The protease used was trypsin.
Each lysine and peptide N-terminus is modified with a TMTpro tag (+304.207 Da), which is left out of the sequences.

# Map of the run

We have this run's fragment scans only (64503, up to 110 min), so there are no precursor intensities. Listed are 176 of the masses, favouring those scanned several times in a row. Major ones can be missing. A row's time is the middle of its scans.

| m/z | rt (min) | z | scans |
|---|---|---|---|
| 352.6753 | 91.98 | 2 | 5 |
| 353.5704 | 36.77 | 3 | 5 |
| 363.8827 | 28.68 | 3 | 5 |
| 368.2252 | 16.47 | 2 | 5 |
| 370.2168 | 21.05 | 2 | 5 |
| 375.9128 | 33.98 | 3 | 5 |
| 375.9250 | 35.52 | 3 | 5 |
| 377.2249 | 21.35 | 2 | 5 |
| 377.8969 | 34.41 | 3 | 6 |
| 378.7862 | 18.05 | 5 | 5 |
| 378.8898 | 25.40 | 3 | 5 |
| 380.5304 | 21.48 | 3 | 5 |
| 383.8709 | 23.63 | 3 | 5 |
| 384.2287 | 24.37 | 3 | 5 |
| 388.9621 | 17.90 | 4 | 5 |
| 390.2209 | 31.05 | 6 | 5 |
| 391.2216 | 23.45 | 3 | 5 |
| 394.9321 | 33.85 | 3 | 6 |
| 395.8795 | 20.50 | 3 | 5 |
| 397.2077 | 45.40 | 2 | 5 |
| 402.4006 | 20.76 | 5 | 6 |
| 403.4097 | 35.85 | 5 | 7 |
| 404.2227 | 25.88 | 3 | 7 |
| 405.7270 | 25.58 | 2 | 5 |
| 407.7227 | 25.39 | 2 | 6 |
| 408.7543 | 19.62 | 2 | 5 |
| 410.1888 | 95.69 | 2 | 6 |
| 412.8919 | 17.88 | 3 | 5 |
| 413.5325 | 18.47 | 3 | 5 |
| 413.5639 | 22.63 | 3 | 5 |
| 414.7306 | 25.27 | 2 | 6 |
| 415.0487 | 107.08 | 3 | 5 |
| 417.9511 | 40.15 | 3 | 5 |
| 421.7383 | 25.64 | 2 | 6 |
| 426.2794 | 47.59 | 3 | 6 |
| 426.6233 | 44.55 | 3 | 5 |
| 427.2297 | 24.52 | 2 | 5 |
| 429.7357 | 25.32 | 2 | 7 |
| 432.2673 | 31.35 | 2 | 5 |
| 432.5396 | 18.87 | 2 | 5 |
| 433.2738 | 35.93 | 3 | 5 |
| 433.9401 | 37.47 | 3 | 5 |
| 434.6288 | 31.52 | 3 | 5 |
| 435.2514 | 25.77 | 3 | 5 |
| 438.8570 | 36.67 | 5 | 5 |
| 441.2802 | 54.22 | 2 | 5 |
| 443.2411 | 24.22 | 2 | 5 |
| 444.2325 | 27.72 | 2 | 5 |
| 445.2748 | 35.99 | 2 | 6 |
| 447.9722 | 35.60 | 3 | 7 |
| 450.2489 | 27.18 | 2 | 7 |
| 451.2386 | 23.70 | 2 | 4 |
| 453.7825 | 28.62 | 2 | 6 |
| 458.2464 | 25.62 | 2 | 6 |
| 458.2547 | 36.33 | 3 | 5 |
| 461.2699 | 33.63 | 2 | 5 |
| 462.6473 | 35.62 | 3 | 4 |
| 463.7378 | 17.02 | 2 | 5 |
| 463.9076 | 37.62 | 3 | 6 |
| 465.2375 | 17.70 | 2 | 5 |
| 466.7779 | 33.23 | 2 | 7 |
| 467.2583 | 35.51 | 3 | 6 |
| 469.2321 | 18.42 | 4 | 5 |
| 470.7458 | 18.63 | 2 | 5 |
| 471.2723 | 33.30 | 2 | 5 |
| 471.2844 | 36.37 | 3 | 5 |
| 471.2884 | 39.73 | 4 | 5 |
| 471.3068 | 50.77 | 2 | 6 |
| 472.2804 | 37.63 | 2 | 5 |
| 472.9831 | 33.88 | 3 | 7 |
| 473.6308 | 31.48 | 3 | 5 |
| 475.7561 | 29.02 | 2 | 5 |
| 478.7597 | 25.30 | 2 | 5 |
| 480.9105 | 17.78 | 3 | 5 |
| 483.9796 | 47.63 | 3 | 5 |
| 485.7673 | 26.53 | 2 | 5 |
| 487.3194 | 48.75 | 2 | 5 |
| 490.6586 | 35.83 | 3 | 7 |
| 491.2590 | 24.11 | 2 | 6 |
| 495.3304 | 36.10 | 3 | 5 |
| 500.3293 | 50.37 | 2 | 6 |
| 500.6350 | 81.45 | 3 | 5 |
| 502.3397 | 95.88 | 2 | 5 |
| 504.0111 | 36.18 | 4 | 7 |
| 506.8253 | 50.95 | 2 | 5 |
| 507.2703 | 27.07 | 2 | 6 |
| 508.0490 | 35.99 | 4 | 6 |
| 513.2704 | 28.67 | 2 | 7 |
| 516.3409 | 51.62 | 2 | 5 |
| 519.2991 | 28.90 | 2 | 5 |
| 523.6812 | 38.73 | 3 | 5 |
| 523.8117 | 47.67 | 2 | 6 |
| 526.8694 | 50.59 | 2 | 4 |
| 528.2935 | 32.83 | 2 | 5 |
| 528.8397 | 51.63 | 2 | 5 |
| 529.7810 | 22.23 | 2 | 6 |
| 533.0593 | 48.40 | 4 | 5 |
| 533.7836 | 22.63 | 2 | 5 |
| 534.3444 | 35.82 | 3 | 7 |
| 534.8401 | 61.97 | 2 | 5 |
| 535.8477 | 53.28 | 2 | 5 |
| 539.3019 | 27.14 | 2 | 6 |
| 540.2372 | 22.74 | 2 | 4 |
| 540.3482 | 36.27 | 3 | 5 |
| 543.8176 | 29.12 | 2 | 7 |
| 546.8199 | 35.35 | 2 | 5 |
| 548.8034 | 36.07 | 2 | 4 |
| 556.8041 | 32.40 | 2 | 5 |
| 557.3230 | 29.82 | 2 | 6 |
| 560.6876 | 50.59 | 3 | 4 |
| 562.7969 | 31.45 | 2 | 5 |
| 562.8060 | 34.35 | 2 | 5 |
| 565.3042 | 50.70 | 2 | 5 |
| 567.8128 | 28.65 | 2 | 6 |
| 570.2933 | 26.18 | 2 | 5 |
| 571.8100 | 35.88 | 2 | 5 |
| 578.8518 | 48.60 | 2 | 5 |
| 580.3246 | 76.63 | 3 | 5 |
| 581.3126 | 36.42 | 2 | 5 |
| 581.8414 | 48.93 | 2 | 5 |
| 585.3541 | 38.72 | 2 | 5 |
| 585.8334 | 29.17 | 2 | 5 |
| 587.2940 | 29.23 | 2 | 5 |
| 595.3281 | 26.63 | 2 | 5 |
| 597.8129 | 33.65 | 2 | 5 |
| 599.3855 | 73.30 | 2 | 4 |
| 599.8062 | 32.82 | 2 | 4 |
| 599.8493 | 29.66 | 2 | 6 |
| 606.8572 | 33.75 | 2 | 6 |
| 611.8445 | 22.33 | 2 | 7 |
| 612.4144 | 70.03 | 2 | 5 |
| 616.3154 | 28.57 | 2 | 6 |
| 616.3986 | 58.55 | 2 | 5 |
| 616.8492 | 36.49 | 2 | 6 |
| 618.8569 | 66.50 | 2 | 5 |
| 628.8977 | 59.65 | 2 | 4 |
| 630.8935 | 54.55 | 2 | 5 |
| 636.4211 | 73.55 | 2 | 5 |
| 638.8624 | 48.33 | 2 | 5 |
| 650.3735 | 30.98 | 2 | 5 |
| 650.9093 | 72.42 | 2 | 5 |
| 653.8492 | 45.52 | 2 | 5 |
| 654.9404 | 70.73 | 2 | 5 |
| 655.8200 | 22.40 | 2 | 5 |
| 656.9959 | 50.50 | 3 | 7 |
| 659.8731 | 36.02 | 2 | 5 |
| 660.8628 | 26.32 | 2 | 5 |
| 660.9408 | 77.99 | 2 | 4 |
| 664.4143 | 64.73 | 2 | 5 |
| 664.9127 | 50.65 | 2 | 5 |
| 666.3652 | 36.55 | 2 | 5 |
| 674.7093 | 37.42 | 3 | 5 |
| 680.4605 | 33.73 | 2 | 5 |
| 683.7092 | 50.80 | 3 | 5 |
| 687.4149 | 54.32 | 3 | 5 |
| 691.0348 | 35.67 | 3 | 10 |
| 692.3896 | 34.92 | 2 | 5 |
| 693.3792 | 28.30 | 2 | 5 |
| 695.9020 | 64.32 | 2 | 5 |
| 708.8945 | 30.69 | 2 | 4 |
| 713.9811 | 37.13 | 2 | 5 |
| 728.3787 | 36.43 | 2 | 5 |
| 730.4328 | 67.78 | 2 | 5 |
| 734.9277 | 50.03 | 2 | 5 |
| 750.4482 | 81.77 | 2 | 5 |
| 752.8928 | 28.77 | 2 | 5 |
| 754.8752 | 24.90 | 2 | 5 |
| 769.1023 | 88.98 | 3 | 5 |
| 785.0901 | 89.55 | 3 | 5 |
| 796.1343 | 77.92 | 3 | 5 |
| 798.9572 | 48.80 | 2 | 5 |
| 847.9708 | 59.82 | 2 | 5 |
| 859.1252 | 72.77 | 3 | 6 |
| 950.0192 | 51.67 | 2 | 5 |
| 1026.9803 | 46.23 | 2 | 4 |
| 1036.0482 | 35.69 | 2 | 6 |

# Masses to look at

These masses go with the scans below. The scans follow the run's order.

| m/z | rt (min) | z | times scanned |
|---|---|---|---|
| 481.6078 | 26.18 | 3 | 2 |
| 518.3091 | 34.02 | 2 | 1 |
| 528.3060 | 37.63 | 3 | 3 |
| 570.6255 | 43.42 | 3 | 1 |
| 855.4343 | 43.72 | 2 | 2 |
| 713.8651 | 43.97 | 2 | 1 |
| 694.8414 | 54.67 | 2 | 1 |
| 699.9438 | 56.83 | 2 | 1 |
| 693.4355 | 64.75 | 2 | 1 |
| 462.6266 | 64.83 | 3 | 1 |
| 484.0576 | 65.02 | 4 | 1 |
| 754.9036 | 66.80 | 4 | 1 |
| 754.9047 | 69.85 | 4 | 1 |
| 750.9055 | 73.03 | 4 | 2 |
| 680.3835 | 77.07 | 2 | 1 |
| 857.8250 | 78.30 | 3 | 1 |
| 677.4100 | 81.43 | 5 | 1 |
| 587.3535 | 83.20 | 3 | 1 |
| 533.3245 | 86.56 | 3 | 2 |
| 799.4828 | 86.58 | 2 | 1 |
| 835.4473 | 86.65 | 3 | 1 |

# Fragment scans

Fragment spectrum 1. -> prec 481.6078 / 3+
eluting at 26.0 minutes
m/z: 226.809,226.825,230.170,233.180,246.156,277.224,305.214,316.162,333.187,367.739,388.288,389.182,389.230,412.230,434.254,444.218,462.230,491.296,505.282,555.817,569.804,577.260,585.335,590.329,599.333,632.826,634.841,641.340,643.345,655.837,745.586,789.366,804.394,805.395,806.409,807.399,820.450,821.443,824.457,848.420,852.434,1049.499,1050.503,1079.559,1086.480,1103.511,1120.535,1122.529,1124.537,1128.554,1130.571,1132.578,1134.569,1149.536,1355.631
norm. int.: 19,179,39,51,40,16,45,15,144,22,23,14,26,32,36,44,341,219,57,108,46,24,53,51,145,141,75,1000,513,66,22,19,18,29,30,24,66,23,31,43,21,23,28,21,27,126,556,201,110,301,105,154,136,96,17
Matched peaks: 246.156 y2 +AR, 333.187 y3 +S, 462.230 y4 +E, 577.260 y5 +D, 505.282 y6++ +K, 434.254 b1 +E, 491.296 b3++ +KD, 555.817 b4++ +E, 599.333 b5++ +S, 316.162 y3-NH3, 444.218 y4-H2O, 590.329 b5-H2O++, 305.214 intact tag
Peptide: EKDESAR
Confidence in the match: 0.99

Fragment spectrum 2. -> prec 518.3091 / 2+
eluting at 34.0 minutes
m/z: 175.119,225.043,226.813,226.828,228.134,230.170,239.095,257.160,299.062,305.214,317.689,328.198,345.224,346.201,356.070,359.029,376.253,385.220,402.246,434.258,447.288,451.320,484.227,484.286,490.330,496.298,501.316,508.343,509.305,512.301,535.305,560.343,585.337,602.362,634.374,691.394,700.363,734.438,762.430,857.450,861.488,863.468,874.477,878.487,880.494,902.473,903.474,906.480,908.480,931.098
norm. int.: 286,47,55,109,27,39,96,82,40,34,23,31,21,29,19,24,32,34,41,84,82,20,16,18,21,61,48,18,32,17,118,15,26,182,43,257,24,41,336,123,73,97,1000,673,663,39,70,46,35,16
Matched peaks: 175.119 y1 +R, 345.224 y3 +AV, 402.246 y4 +G, 501.316 y5 +V, 602.362 y6 +T, 434.258 b1 +E, 535.305 b2 +T, 634.374 b3 +V, 691.394 b4 +G, 762.430 b5 +A, 257.160 y2-NH3, 328.198 y3-NH3, 385.220 y4-NH3, 484.286 y5-NH3, 585.337 y6-NH3, 734.438 a5, 509.305 p-H2O++, 228.134 int(VGA), 305.214 intact tag
Peptide: ETVGAVR
Confidence in the match: 0.99

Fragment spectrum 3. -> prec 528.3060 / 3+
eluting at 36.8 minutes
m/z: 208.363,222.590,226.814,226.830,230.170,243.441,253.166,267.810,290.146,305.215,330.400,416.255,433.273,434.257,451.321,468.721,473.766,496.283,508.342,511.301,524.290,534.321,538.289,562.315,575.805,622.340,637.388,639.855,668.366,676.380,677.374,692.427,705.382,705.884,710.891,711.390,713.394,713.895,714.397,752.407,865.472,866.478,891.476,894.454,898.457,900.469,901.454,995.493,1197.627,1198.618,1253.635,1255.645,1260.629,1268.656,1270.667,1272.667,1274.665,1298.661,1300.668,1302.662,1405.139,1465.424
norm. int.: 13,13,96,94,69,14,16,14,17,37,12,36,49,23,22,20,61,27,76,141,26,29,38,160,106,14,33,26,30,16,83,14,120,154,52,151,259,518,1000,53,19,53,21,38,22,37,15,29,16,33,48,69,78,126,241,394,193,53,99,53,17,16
Matched peaks: 451.321 y1 +K, 508.342 y2 +G, 637.388 y3 +E, 752.407 y4 +D, 511.301 y6++ +LR, 433.273 b1 +Q, 562.315 b2 +E, 416.255 b4++ +LR, 473.766 b5++ +D, 538.289 b6++ +E, 891.476 y5-NH3, 534.321 a2, 305.215 intact tag
Peptide: QELRDEGK
Confidence in the match: 0.90

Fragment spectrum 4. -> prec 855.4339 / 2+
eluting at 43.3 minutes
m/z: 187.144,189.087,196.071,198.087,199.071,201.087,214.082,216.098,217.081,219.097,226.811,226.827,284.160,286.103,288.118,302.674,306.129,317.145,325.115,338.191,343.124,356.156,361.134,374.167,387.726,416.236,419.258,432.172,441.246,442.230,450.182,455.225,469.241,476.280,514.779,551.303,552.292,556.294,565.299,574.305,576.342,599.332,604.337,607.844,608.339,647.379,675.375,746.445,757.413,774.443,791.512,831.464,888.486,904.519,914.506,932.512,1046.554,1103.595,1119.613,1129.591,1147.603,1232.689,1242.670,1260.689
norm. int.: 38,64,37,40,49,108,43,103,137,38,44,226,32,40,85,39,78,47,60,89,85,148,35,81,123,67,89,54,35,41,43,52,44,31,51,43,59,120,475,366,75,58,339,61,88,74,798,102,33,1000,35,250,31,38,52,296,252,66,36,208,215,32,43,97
Matched peaks: 219.097 y2 +EA, 306.129 y3 +S, 450.182 y5 +GS, 419.258 b1 +N, 476.280 b2 +G, 604.337 b3 +Q, 675.375 b4 +A, 774.443 b5 +V, 831.464 b6 +G, 932.512 b7 +T, 1046.554 b8 +N, 1147.603 b9 +T, 1260.689 b10 +I, 201.087 y2-H2O, 288.118 y3-H2O, 432.172 y5-H2O, 757.413 b5-NH3, 914.506 b7-H2O, 1129.591 b9-H2O, 1242.670 b10-H2O, 576.342 a3, 647.379 a4, 746.445 a5, 904.519 a7, 1119.613 a9, 1232.689 a10, 189.087 int(SE-CO), 198.087 int(TN-H2O), 199.071 int(SE-H2O), 216.098 int(TN), 217.081 int(SE), 317.145 int(TNT), 361.134 int(GSSE), 374.167 int(GTNT)
Peptide: NGQAVGTNTIGSSEA
Confidence in the match: 0.99

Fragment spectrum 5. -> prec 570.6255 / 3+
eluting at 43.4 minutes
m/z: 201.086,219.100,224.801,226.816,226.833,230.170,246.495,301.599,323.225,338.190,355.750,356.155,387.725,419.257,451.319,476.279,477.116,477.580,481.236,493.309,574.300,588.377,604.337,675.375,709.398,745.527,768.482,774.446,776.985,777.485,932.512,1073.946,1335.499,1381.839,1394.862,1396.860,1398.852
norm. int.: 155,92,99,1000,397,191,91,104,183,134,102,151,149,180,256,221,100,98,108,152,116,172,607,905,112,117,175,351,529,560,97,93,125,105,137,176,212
The same neutral mass as scan 4, at another charge and at about the same time. Recurring here: scan 4's b1, b2, b3, b4, b5, b7 and y2.
Matched peaks: 219.100 y2 +EA, 419.257 b1 +N, 476.279 b2 +G, 604.337 b3 +Q, 675.375 b4 +A, 774.446 b5 +V, 932.512 b7 +GT, 201.086 y2-H2O
Peptide: NGQAVGTNTIGSSEA
Confidence in the match: 0.99

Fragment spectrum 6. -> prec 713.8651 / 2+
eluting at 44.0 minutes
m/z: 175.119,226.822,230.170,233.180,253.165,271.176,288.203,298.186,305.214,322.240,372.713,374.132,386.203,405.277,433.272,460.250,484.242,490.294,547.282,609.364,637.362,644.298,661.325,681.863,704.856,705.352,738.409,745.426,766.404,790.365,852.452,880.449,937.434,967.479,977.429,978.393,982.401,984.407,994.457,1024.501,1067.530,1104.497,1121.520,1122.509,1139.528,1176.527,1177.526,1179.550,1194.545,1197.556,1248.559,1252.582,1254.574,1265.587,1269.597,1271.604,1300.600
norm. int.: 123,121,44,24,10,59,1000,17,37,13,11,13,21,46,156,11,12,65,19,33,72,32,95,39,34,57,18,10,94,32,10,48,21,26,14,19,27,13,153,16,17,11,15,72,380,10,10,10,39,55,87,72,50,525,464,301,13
Matched peaks: 175.119 y1 +R, 288.203 y2 +L, 460.250 y4 +GD, 547.282 y5 +S, 661.325 y6 +N, 790.365 y7 +E, 937.434 y8 +F, 994.457 y9 +G, 433.272 b1 +Q, 490.294 b2 +G, 637.362 b3 +F, 766.404 b4 +E, 880.449 b5 +N, 967.479 b6 +S, 1024.501 b7 +G, 1139.528 b8 +D, 271.176 y2-NH3, 386.203 y3-NH3, 644.298 y6-NH3, 977.429 y9-NH3, 1121.520 b8-H2O, 1122.509 b8-NH3, 405.277 a1, 609.364 a3, 738.409 a4, 852.452 a5, 704.856 p-H2O++, 705.352 p-NH3++, 374.132 int(NSGD), 305.214 intact tag
Peptide: QGFENSGDLR
Confidence in the match: 0.99

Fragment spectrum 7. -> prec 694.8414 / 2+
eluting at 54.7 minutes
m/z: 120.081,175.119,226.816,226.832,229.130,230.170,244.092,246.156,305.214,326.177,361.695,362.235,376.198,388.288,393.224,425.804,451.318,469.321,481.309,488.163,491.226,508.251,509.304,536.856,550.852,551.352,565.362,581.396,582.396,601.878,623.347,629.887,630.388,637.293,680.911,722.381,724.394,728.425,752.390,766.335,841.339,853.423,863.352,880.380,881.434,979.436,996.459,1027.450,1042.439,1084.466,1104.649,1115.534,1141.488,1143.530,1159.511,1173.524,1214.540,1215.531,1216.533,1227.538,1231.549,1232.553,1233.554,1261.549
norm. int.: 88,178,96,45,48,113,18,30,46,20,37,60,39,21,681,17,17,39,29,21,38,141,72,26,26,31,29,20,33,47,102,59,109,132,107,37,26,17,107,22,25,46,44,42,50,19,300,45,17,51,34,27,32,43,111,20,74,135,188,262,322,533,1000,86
Matched peaks: 175.119 y1 +R, 246.156 y2 +A, 393.224 y3 +F, 508.251 y4 +D, 637.293 y5 +E, 766.335 y6 +E, 880.380 y7 +N, 1027.450 y8 +F, 362.235 b1 +G, 509.304 b2 +F, 623.347 b3 +N, 752.390 b4 +E, 881.434 b5 +E, 996.459 b6 +D, 1143.530 b7 +F, 229.130 y2-NH3, 376.198 y3-NH3, 491.226 y4-NH3, 863.352 y7-NH3, 979.436 b6-NH3, 481.309 a2, 724.394 a4, 1115.534 a7, 488.163 int(NEED), 120.081 immonium F, 305.214 intact tag
Peptide: GFNEEDFAR
Confidence in the match: 0.99

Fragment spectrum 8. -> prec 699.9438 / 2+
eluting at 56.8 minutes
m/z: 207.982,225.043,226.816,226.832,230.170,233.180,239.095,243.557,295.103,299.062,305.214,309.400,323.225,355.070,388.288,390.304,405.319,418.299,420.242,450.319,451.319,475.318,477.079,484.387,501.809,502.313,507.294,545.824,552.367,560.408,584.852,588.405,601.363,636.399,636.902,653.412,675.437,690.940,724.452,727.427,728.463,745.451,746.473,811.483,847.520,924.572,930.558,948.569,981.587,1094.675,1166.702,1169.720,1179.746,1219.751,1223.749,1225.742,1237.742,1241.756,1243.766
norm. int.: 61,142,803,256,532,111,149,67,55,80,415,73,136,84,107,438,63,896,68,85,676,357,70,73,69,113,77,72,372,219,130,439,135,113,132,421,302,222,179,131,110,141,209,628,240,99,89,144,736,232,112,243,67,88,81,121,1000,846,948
Matched peaks: 451.319 y1 +K, 552.367 y2 +T, 653.412 y3 +T, 724.452 y4 +A, 811.483 y5 +S, 924.572 y6 +I, 981.587 y7 +G, 418.299 b1 +I, 475.318 b2 +G, 588.405 b3 +I, 675.437 b4 +S, 746.473 b5 +A, 847.520 b6 +T, 948.569 b7 +T, 728.463 b5-H2O, 930.558 b7-H2O, 390.304 a1, 560.408 a3, 690.940 p-H2O++, 305.214 intact tag
Peptide: IGISATTK
Confidence in the match: 0.99

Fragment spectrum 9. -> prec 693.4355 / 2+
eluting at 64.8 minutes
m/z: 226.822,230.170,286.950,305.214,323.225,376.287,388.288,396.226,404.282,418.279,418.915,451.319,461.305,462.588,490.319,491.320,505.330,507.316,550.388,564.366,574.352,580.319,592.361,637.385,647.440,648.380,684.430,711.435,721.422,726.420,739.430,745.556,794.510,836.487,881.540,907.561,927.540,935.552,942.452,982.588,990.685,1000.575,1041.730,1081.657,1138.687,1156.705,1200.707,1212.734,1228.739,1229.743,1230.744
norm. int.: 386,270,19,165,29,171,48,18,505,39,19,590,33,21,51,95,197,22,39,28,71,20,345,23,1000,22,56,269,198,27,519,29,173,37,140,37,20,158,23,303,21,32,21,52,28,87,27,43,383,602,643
Matched peaks: 451.319 y1 +K, 550.388 y2 +V, 647.440 y3 +P, 794.510 y4 +F, 881.540 y5 +S, 982.588 y6 +T, 404.282 b1 +V, 505.330 b2 +T, 592.361 b3 +S, 739.430 b4 +F, 836.487 b5 +P, 935.552 b6 +V, 574.352 b3-H2O, 721.422 b4-H2O, 376.287 a1, 564.366 a3, 711.435 a4, 907.561 a6, 684.430 p-H2O++, 305.214 intact tag
Peptide: VTSFPVK
Confidence in the match: 0.99

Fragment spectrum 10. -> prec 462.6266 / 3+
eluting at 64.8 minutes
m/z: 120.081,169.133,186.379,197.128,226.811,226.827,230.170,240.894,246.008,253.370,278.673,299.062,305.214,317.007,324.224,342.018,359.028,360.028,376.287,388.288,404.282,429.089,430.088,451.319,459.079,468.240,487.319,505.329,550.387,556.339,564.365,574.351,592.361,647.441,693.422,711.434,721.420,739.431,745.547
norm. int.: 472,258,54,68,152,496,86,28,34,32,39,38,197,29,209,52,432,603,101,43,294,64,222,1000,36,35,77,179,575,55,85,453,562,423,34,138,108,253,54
Same neutral mass as scan 9, at another charge and at about the same time. Recurring here: that scan's b1, b2, b3, b4, y1, y2 and y3.
Matched peaks: 451.319 y1 +K, 550.387 y2 +V, 647.441 y3 +P, 324.224 y3++, 404.282 b1 +V, 505.329 b2 +T, 592.361 b3 +S, 739.431 b4 +F, 487.319 b2-H2O, 574.351 b3-H2O, 721.420 b4-H2O, 376.287 a1, 564.365 a3, 711.434 a4, 169.133 int(PV-CO), 197.128 int(PV), 120.081 immonium F, 305.214 intact tag
Peptide: VTSFPVK
Confidence in the match: 0.99

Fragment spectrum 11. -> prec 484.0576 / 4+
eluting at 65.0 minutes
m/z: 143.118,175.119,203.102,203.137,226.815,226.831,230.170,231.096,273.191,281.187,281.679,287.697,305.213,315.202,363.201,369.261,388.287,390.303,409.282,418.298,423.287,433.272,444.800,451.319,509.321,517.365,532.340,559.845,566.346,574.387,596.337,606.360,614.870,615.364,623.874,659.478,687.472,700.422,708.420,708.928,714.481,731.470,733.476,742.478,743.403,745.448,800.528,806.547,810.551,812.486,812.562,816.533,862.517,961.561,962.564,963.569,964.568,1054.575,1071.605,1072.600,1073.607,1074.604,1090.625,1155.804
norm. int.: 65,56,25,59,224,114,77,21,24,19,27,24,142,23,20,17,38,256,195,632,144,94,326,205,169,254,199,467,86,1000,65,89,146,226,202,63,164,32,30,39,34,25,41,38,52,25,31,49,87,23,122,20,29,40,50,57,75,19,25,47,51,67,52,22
Matched peaks: 175.119 y1 +R, 409.282 y4++ +PLK, 273.191 y4+++, 444.800 y5++ +A, 509.321 y6++ +E, 559.845 y7++ +T, 623.874 y8++ +Q, 708.928 y10++ +GL, 418.298 b1 +I, 517.365 b2 +V, 574.387 b3 +G, 687.472 b4 +L, 800.528 y4-NH3, 614.870 y8-H2O++, 615.364 y8-NH3++, 390.303 a1, 659.478 a4, 203.102 int(TE-CO), 231.096 int(TE), 714.481 int(APLK), 305.213 intact tag
Peptide: IVGLQTEAPLKR
Confidence in the match: 0.99

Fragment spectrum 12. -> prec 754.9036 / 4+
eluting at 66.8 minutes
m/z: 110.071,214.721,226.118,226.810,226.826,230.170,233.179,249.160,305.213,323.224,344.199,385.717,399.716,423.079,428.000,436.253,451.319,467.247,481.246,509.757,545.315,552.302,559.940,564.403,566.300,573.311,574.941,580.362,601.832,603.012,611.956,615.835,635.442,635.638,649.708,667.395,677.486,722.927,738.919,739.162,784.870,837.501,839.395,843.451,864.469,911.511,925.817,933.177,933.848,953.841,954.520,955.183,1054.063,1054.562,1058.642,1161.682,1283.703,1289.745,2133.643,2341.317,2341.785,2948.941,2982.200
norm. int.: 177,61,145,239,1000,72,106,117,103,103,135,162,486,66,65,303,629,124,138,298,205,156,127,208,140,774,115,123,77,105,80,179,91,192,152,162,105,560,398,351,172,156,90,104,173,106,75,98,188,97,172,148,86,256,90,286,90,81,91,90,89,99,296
Matched peaks: 451.319 y1 +K, 564.403 y2 +I, 635.442 y3 +A, 837.501 y5 +SD, 1161.682 y8 +PNI, 436.253 b1 +M, 573.311 b2 +H, 399.716 b4++ +PQ, 481.246 b5++ +Y, 509.757 b6++ +G, 566.300 b7++ +L, 615.835 b8++ +V, 545.315 a2, 110.071 immonium H, 305.213 intact tag
Peptide: MHPQYGLVIM(+15.99)NNHPNISDAIK
Confidence in the match: 0.99

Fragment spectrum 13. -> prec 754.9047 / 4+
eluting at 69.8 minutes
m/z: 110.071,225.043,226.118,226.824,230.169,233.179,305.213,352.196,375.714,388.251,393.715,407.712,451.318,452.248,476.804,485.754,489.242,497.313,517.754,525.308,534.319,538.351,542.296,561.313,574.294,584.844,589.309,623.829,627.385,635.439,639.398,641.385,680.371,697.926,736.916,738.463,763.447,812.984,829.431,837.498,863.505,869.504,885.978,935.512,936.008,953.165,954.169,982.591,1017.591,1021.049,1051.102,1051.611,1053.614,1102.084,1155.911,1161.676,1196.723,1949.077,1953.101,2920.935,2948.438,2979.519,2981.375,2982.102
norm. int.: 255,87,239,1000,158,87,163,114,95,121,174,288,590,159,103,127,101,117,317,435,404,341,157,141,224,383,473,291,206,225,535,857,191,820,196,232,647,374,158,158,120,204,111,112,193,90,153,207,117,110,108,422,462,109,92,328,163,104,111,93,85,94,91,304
The same precursor as scan 12, but 3 min later. A modification may sit on another residue here, which would move the fragments between the two sites. Recurring here: scan 12's y1, y3, y5 and y8.
Matched peaks: 451.318 y1 +K, 635.439 y3 +AI, 837.498 y5 +SD, 1161.676 y8 +PNI, 829.431 y12++, 885.978 y13++ +I, 935.512 y14++ +V, 1102.084 y17++ +YGL, 452.248 b1 +M(+15.99), 589.309 b2 +H, 407.712 b4++ +PQ, 489.242 b5++ +Y, 517.754 b6++ +G, 574.294 b7++ +L, 623.829 b8++ +V, 680.371 b9++ +I, 525.308 b2-CH4SO, 561.313 a2, 110.071 immonium H, 305.213 intact tag, 936.008 y14++ 13C
Peptide: M(+15.99)HPQYGLVIMNNHPNISDAIK
Confidence in the match: 0.99
Likely co-fragmented peptide: NTKDTILMVTSK, 3+, precursor 755.12. Ions: 538.351 y2, 639.398 y3, 738.463 y4, 869.504 y5, 982.591 y6, 1196.723 y8

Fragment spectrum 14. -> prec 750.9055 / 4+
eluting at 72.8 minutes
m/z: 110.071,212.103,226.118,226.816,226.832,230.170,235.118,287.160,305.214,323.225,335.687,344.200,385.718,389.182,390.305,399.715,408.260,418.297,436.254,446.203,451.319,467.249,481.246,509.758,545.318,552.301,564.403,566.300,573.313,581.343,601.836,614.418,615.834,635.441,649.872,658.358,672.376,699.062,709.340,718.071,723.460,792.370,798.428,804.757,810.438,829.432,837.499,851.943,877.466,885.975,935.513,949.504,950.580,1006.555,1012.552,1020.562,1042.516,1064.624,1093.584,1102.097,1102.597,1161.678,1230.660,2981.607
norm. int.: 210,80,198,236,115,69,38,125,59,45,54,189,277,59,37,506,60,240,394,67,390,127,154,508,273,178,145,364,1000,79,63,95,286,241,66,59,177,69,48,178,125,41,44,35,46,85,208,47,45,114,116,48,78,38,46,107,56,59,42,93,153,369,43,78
Against scan 12, this peptide measures about 15.99 Da lighter. Shared peaks include that scan's b6++, b7++, b8++, y1, y2, y3, y5 and y8.
Matched peaks: 451.319 y1 +K, 564.403 y2 +I, 635.441 y3 +A, 837.499 y5 +SD, 950.580 y6 +I, 1064.624 y7 +N, 1161.678 y8 +P, 581.343 y8++, 649.872 y9++ +H, 829.432 y12++ +MNN, 885.975 y13++ +I, 935.513 y14++ +V, 1020.562 y16++ +GL, 1102.097 y17++ +Y, 436.254 b1 +M, 573.313 b2 +H, 287.160 b2++, 335.687 b3++ +P, 798.428 b4 +Q, 399.715 b4++, 481.246 b5++ +Y, 509.758 b6++ +G, 566.300 b7++ +L, 1230.660 b8 +V, 615.834 b8++, 672.376 b9++ +I, 851.943 b12++ +MNN, 877.466 y13-NH3++, 1093.584 y17-NH3++, 408.260 a1, 545.318 a2, 212.103 int(PN), 226.118 int(PQ), 235.118 int(HP), 344.200 int(VIM), 389.182 int(PQY), 446.203 int(PQYG), 658.358 int(PQYGLV), 110.071 immonium H, 305.214 intact tag, 1102.597 y17++ 13C
Peptide: MHPQYGLVIMNNHPNISDAIK
Confidence in the match: 0.99

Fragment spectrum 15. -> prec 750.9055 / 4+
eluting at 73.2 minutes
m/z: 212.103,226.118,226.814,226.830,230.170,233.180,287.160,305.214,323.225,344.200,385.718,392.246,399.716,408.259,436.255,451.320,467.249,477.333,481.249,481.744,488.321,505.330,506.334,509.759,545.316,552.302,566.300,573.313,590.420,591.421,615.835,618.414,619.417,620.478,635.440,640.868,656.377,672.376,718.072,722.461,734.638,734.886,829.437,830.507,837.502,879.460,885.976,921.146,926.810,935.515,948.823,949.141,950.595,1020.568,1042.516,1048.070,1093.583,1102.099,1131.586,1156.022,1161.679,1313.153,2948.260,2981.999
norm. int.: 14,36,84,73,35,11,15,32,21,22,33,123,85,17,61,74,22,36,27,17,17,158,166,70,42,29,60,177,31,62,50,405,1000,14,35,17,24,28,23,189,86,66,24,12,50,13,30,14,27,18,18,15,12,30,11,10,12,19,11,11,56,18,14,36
The same precursor as scan 14 and at about the same time. The peaks in common include scan 14's y3, y5, y8, y12++, y13++, y14++, y16++ and y17++.
Matched peaks: 451.320 y1 +K, 635.440 y3 +AI, 837.502 y5 +SD, 1161.679 y8 +PNI, 829.437 y12++, 885.976 y13++ +I, 935.515 y14++ +V, 1020.568 y16++ +GL, 1102.099 y17++ +Y, 436.255 b1 +M, 573.313 b2 +H, 287.160 b2++, 399.716 b4++ +PQ, 481.249 b5++ +Y, 509.759 b6++ +G, 1131.586 b7 +L, 566.300 b7++, 615.835 b8++ +V, 672.376 b9++ +I, 618.414 y3-NH3, 640.868 y9-H2O++, 1093.583 y17-NH3++, 408.259 a1, 545.316 a2, 344.200 int(VIM), 305.214 intact tag
Peptide: MHPQYGLVIMNNHPNISDAIK
Confidence in the match: 0.98

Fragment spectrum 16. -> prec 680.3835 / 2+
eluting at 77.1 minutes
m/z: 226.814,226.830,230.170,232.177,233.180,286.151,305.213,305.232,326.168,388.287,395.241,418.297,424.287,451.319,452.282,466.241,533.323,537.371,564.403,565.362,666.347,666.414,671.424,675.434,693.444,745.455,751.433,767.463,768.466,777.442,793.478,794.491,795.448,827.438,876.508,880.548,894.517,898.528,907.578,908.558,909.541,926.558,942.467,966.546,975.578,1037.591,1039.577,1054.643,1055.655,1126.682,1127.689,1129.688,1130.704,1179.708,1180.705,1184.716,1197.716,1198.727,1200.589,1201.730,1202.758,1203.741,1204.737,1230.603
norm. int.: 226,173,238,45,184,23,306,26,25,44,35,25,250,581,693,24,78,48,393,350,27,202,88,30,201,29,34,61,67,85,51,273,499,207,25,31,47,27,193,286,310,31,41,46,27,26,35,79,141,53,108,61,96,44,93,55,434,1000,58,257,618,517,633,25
Matched peaks: 466.241 y3 +YQR, 827.438 y6 +FLT, 942.467 y7 +D, 418.297 b1 +L, 533.323 b2 +D, 793.478 b4 +FL, 894.517 b5 +T, 286.151 y2-NH3, 876.508 b5-H2O, 1039.577 b6-H2O, 305.213 intact tag
Peptide: LDFLTYQR
Confidence in the match: 0.90

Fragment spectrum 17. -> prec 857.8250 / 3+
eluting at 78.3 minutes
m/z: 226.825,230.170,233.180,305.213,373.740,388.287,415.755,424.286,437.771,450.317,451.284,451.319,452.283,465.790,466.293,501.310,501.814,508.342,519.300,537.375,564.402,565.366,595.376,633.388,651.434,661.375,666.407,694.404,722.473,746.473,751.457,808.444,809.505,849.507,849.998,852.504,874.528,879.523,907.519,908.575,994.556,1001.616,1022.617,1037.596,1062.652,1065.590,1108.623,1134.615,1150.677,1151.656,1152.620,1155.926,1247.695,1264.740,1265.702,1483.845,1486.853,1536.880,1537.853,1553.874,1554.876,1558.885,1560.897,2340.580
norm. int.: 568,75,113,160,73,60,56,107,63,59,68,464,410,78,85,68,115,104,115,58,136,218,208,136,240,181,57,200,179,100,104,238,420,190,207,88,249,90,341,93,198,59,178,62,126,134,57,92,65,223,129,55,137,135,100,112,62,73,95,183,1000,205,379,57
Matched peaks: 451.319 y1 +K, 508.342 y2 +G, 595.376 y3 +S, 751.457 y5 +GV, 852.504 y6 +T, 1062.652 y8 +PI, 633.388 b3 +TIN, 746.473 b4 +L, 874.528 b5 +Q, 1037.596 b6 +Y, 1108.623 b7 +A, 666.407 y11-H2O++, 305.213 intact tag
Peptide: TINLQYANVTSPITGVSGK
Confidence in the match: 0.99

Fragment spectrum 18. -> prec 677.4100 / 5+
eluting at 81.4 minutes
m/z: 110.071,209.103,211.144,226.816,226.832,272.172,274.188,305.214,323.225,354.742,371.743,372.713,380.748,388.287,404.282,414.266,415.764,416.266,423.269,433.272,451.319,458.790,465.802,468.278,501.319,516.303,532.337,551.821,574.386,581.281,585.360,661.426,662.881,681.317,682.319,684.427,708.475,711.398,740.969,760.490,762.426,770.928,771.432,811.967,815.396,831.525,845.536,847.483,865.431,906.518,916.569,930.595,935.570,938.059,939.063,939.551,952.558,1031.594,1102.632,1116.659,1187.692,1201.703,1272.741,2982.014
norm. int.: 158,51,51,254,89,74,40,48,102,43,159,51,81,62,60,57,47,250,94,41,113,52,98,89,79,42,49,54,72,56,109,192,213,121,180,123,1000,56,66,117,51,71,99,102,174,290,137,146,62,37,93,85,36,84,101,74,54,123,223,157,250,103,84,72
Matched peaks: none
Peptide: unidentified
Some peaks fit a peptide that may have been co-isolated: VGLSVAVADAHPLLIPR, 3+, precursor 678.08. Ions: 272.172 y2, 574.386 b3, 708.475 y6, 760.490 b5, 831.525 b6, 845.536 y7, 916.569 y8, 930.595 b7, 1031.594 y9, 1102.632 y10, 1116.659 b9, 1187.692 b10, 1201.703 y11, 1272.741 y12

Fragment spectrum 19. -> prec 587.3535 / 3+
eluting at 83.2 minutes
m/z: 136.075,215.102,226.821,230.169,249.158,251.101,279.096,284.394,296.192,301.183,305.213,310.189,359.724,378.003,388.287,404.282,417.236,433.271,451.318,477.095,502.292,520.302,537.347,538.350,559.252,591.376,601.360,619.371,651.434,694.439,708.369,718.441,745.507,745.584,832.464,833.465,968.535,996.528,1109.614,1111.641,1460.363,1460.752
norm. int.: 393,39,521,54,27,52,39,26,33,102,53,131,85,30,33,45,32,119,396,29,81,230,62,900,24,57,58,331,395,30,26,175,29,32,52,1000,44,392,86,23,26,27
Matched peaks: 451.318 y1 +K, 538.350 y2 +S, 651.434 y3 +I, 433.271 b1 +Q, 520.302 b2 +S, 619.371 b3 +V, 718.441 b4 +V, 833.465 b5 +D, 996.528 b6 +Y, 1109.614 b7 +L, 502.292 b2-H2O, 601.360 b3-H2O, 591.376 a3, 968.535 a6, 215.102 int(VD), 251.101 int(DY-CO), 279.096 int(DY), 136.075 immonium Y, 305.213 intact tag
Peptide: QSVVDYLISK
Confidence in the match: 0.99

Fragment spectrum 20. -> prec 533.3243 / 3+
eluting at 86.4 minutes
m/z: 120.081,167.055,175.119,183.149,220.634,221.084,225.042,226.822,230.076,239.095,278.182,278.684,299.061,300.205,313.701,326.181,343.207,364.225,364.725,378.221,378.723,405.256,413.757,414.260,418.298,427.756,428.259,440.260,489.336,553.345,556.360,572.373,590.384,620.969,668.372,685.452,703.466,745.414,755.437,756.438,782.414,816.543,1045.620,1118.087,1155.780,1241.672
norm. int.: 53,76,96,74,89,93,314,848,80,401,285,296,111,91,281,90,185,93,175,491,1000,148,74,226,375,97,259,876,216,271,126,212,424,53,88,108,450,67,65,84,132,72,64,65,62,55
Matched peaks: 175.119 y1 +R, 343.207 y3 +PA, 440.260 y4 +P, 220.634 y4++, 553.345 y5 +I, 668.372 y6 +D, 782.414 y7 +N, 418.298 b1 +L, 489.336 b2 +A, 590.384 b3 +T, 703.466 b4 +L, 816.543 b5 +L, 1045.620 b7 +ND, 326.181 y3-NH3, 572.373 b3-H2O, 685.452 b4-H2O
Peptide: LATLLNDIPPAR
Confidence in the match: 0.99

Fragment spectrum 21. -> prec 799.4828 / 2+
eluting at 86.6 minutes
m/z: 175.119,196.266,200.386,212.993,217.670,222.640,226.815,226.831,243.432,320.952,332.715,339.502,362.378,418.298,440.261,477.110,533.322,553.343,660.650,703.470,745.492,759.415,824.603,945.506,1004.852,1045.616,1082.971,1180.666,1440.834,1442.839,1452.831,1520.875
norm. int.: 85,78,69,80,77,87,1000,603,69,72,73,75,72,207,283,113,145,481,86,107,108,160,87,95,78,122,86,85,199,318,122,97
Same neutral mass as scan 20, in a different charge state and at about the same time. The peaks in common include scan 20's b1, b4, b7, y1, y4 and y5.
Matched peaks: 175.119 y1 +R, 440.261 y4 +PPA, 553.343 y5 +I, 1180.666 y11, 418.298 b1 +L, 703.470 b4 +ATL, 1045.616 b7 +LND
Peptide: LATLLNDIPPAR
Confidence in the match: 0.90

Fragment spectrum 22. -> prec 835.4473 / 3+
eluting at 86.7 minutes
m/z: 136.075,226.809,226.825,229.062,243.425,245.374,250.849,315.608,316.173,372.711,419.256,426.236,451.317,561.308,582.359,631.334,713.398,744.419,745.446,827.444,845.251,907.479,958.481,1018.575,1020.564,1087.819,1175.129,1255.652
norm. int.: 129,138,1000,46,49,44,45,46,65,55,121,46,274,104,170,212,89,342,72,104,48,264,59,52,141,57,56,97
Matched peaks: 451.317 y1 +K, 582.359 y2 +M, 713.398 y3 +M, 827.444 y4 +N, 958.481 y5 +M, 1255.652 y8 +PSL, 419.256 b1 +N, 631.334 b3 +PD, 744.419 b4 +L, 907.479 b5 +Y, 1020.564 b6 +L, 426.236 int(QPSL), 136.075 immonium Y
Peptide: NPDLYLTQPSLMNMMK
Confidence in the match: 0.99

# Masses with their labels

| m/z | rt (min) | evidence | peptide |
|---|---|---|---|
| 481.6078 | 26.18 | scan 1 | EKDESAR |
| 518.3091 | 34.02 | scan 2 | ETVGAVR |
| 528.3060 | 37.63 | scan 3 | QELRDEGK |
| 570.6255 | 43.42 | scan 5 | NGQAVGTNTIGSSEA |
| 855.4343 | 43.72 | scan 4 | NGQAVGTNTIGSSEA |
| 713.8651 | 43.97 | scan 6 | QGFENSGDLR |
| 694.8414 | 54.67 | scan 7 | GFNEEDFAR |
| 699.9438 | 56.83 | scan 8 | IGISATTK |
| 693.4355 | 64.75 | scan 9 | VTSFPVK |
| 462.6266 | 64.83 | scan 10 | VTSFPVK |
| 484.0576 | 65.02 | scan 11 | IVGLQTEAPLKR |
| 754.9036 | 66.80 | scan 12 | MHPQYGLVIM(+15.99)NNHPNISDAIK |
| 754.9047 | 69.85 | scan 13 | M(+15.99)HPQYGLVIMNNHPNISDAIK |
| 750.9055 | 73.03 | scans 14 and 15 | MHPQYGLVIMNNHPNISDAIK |
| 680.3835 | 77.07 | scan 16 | LDFLTYQR |
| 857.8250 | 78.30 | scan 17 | TINLQYANVTSPITGVSGK |
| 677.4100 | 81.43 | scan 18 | unlabelled |
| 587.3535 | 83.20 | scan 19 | QSVVDYLISK |
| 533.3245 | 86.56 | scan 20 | LATLLNDIPPAR |
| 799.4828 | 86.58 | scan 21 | LATLLNDIPPAR |
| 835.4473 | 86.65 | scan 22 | NPDLYLTQPSLMNMMK |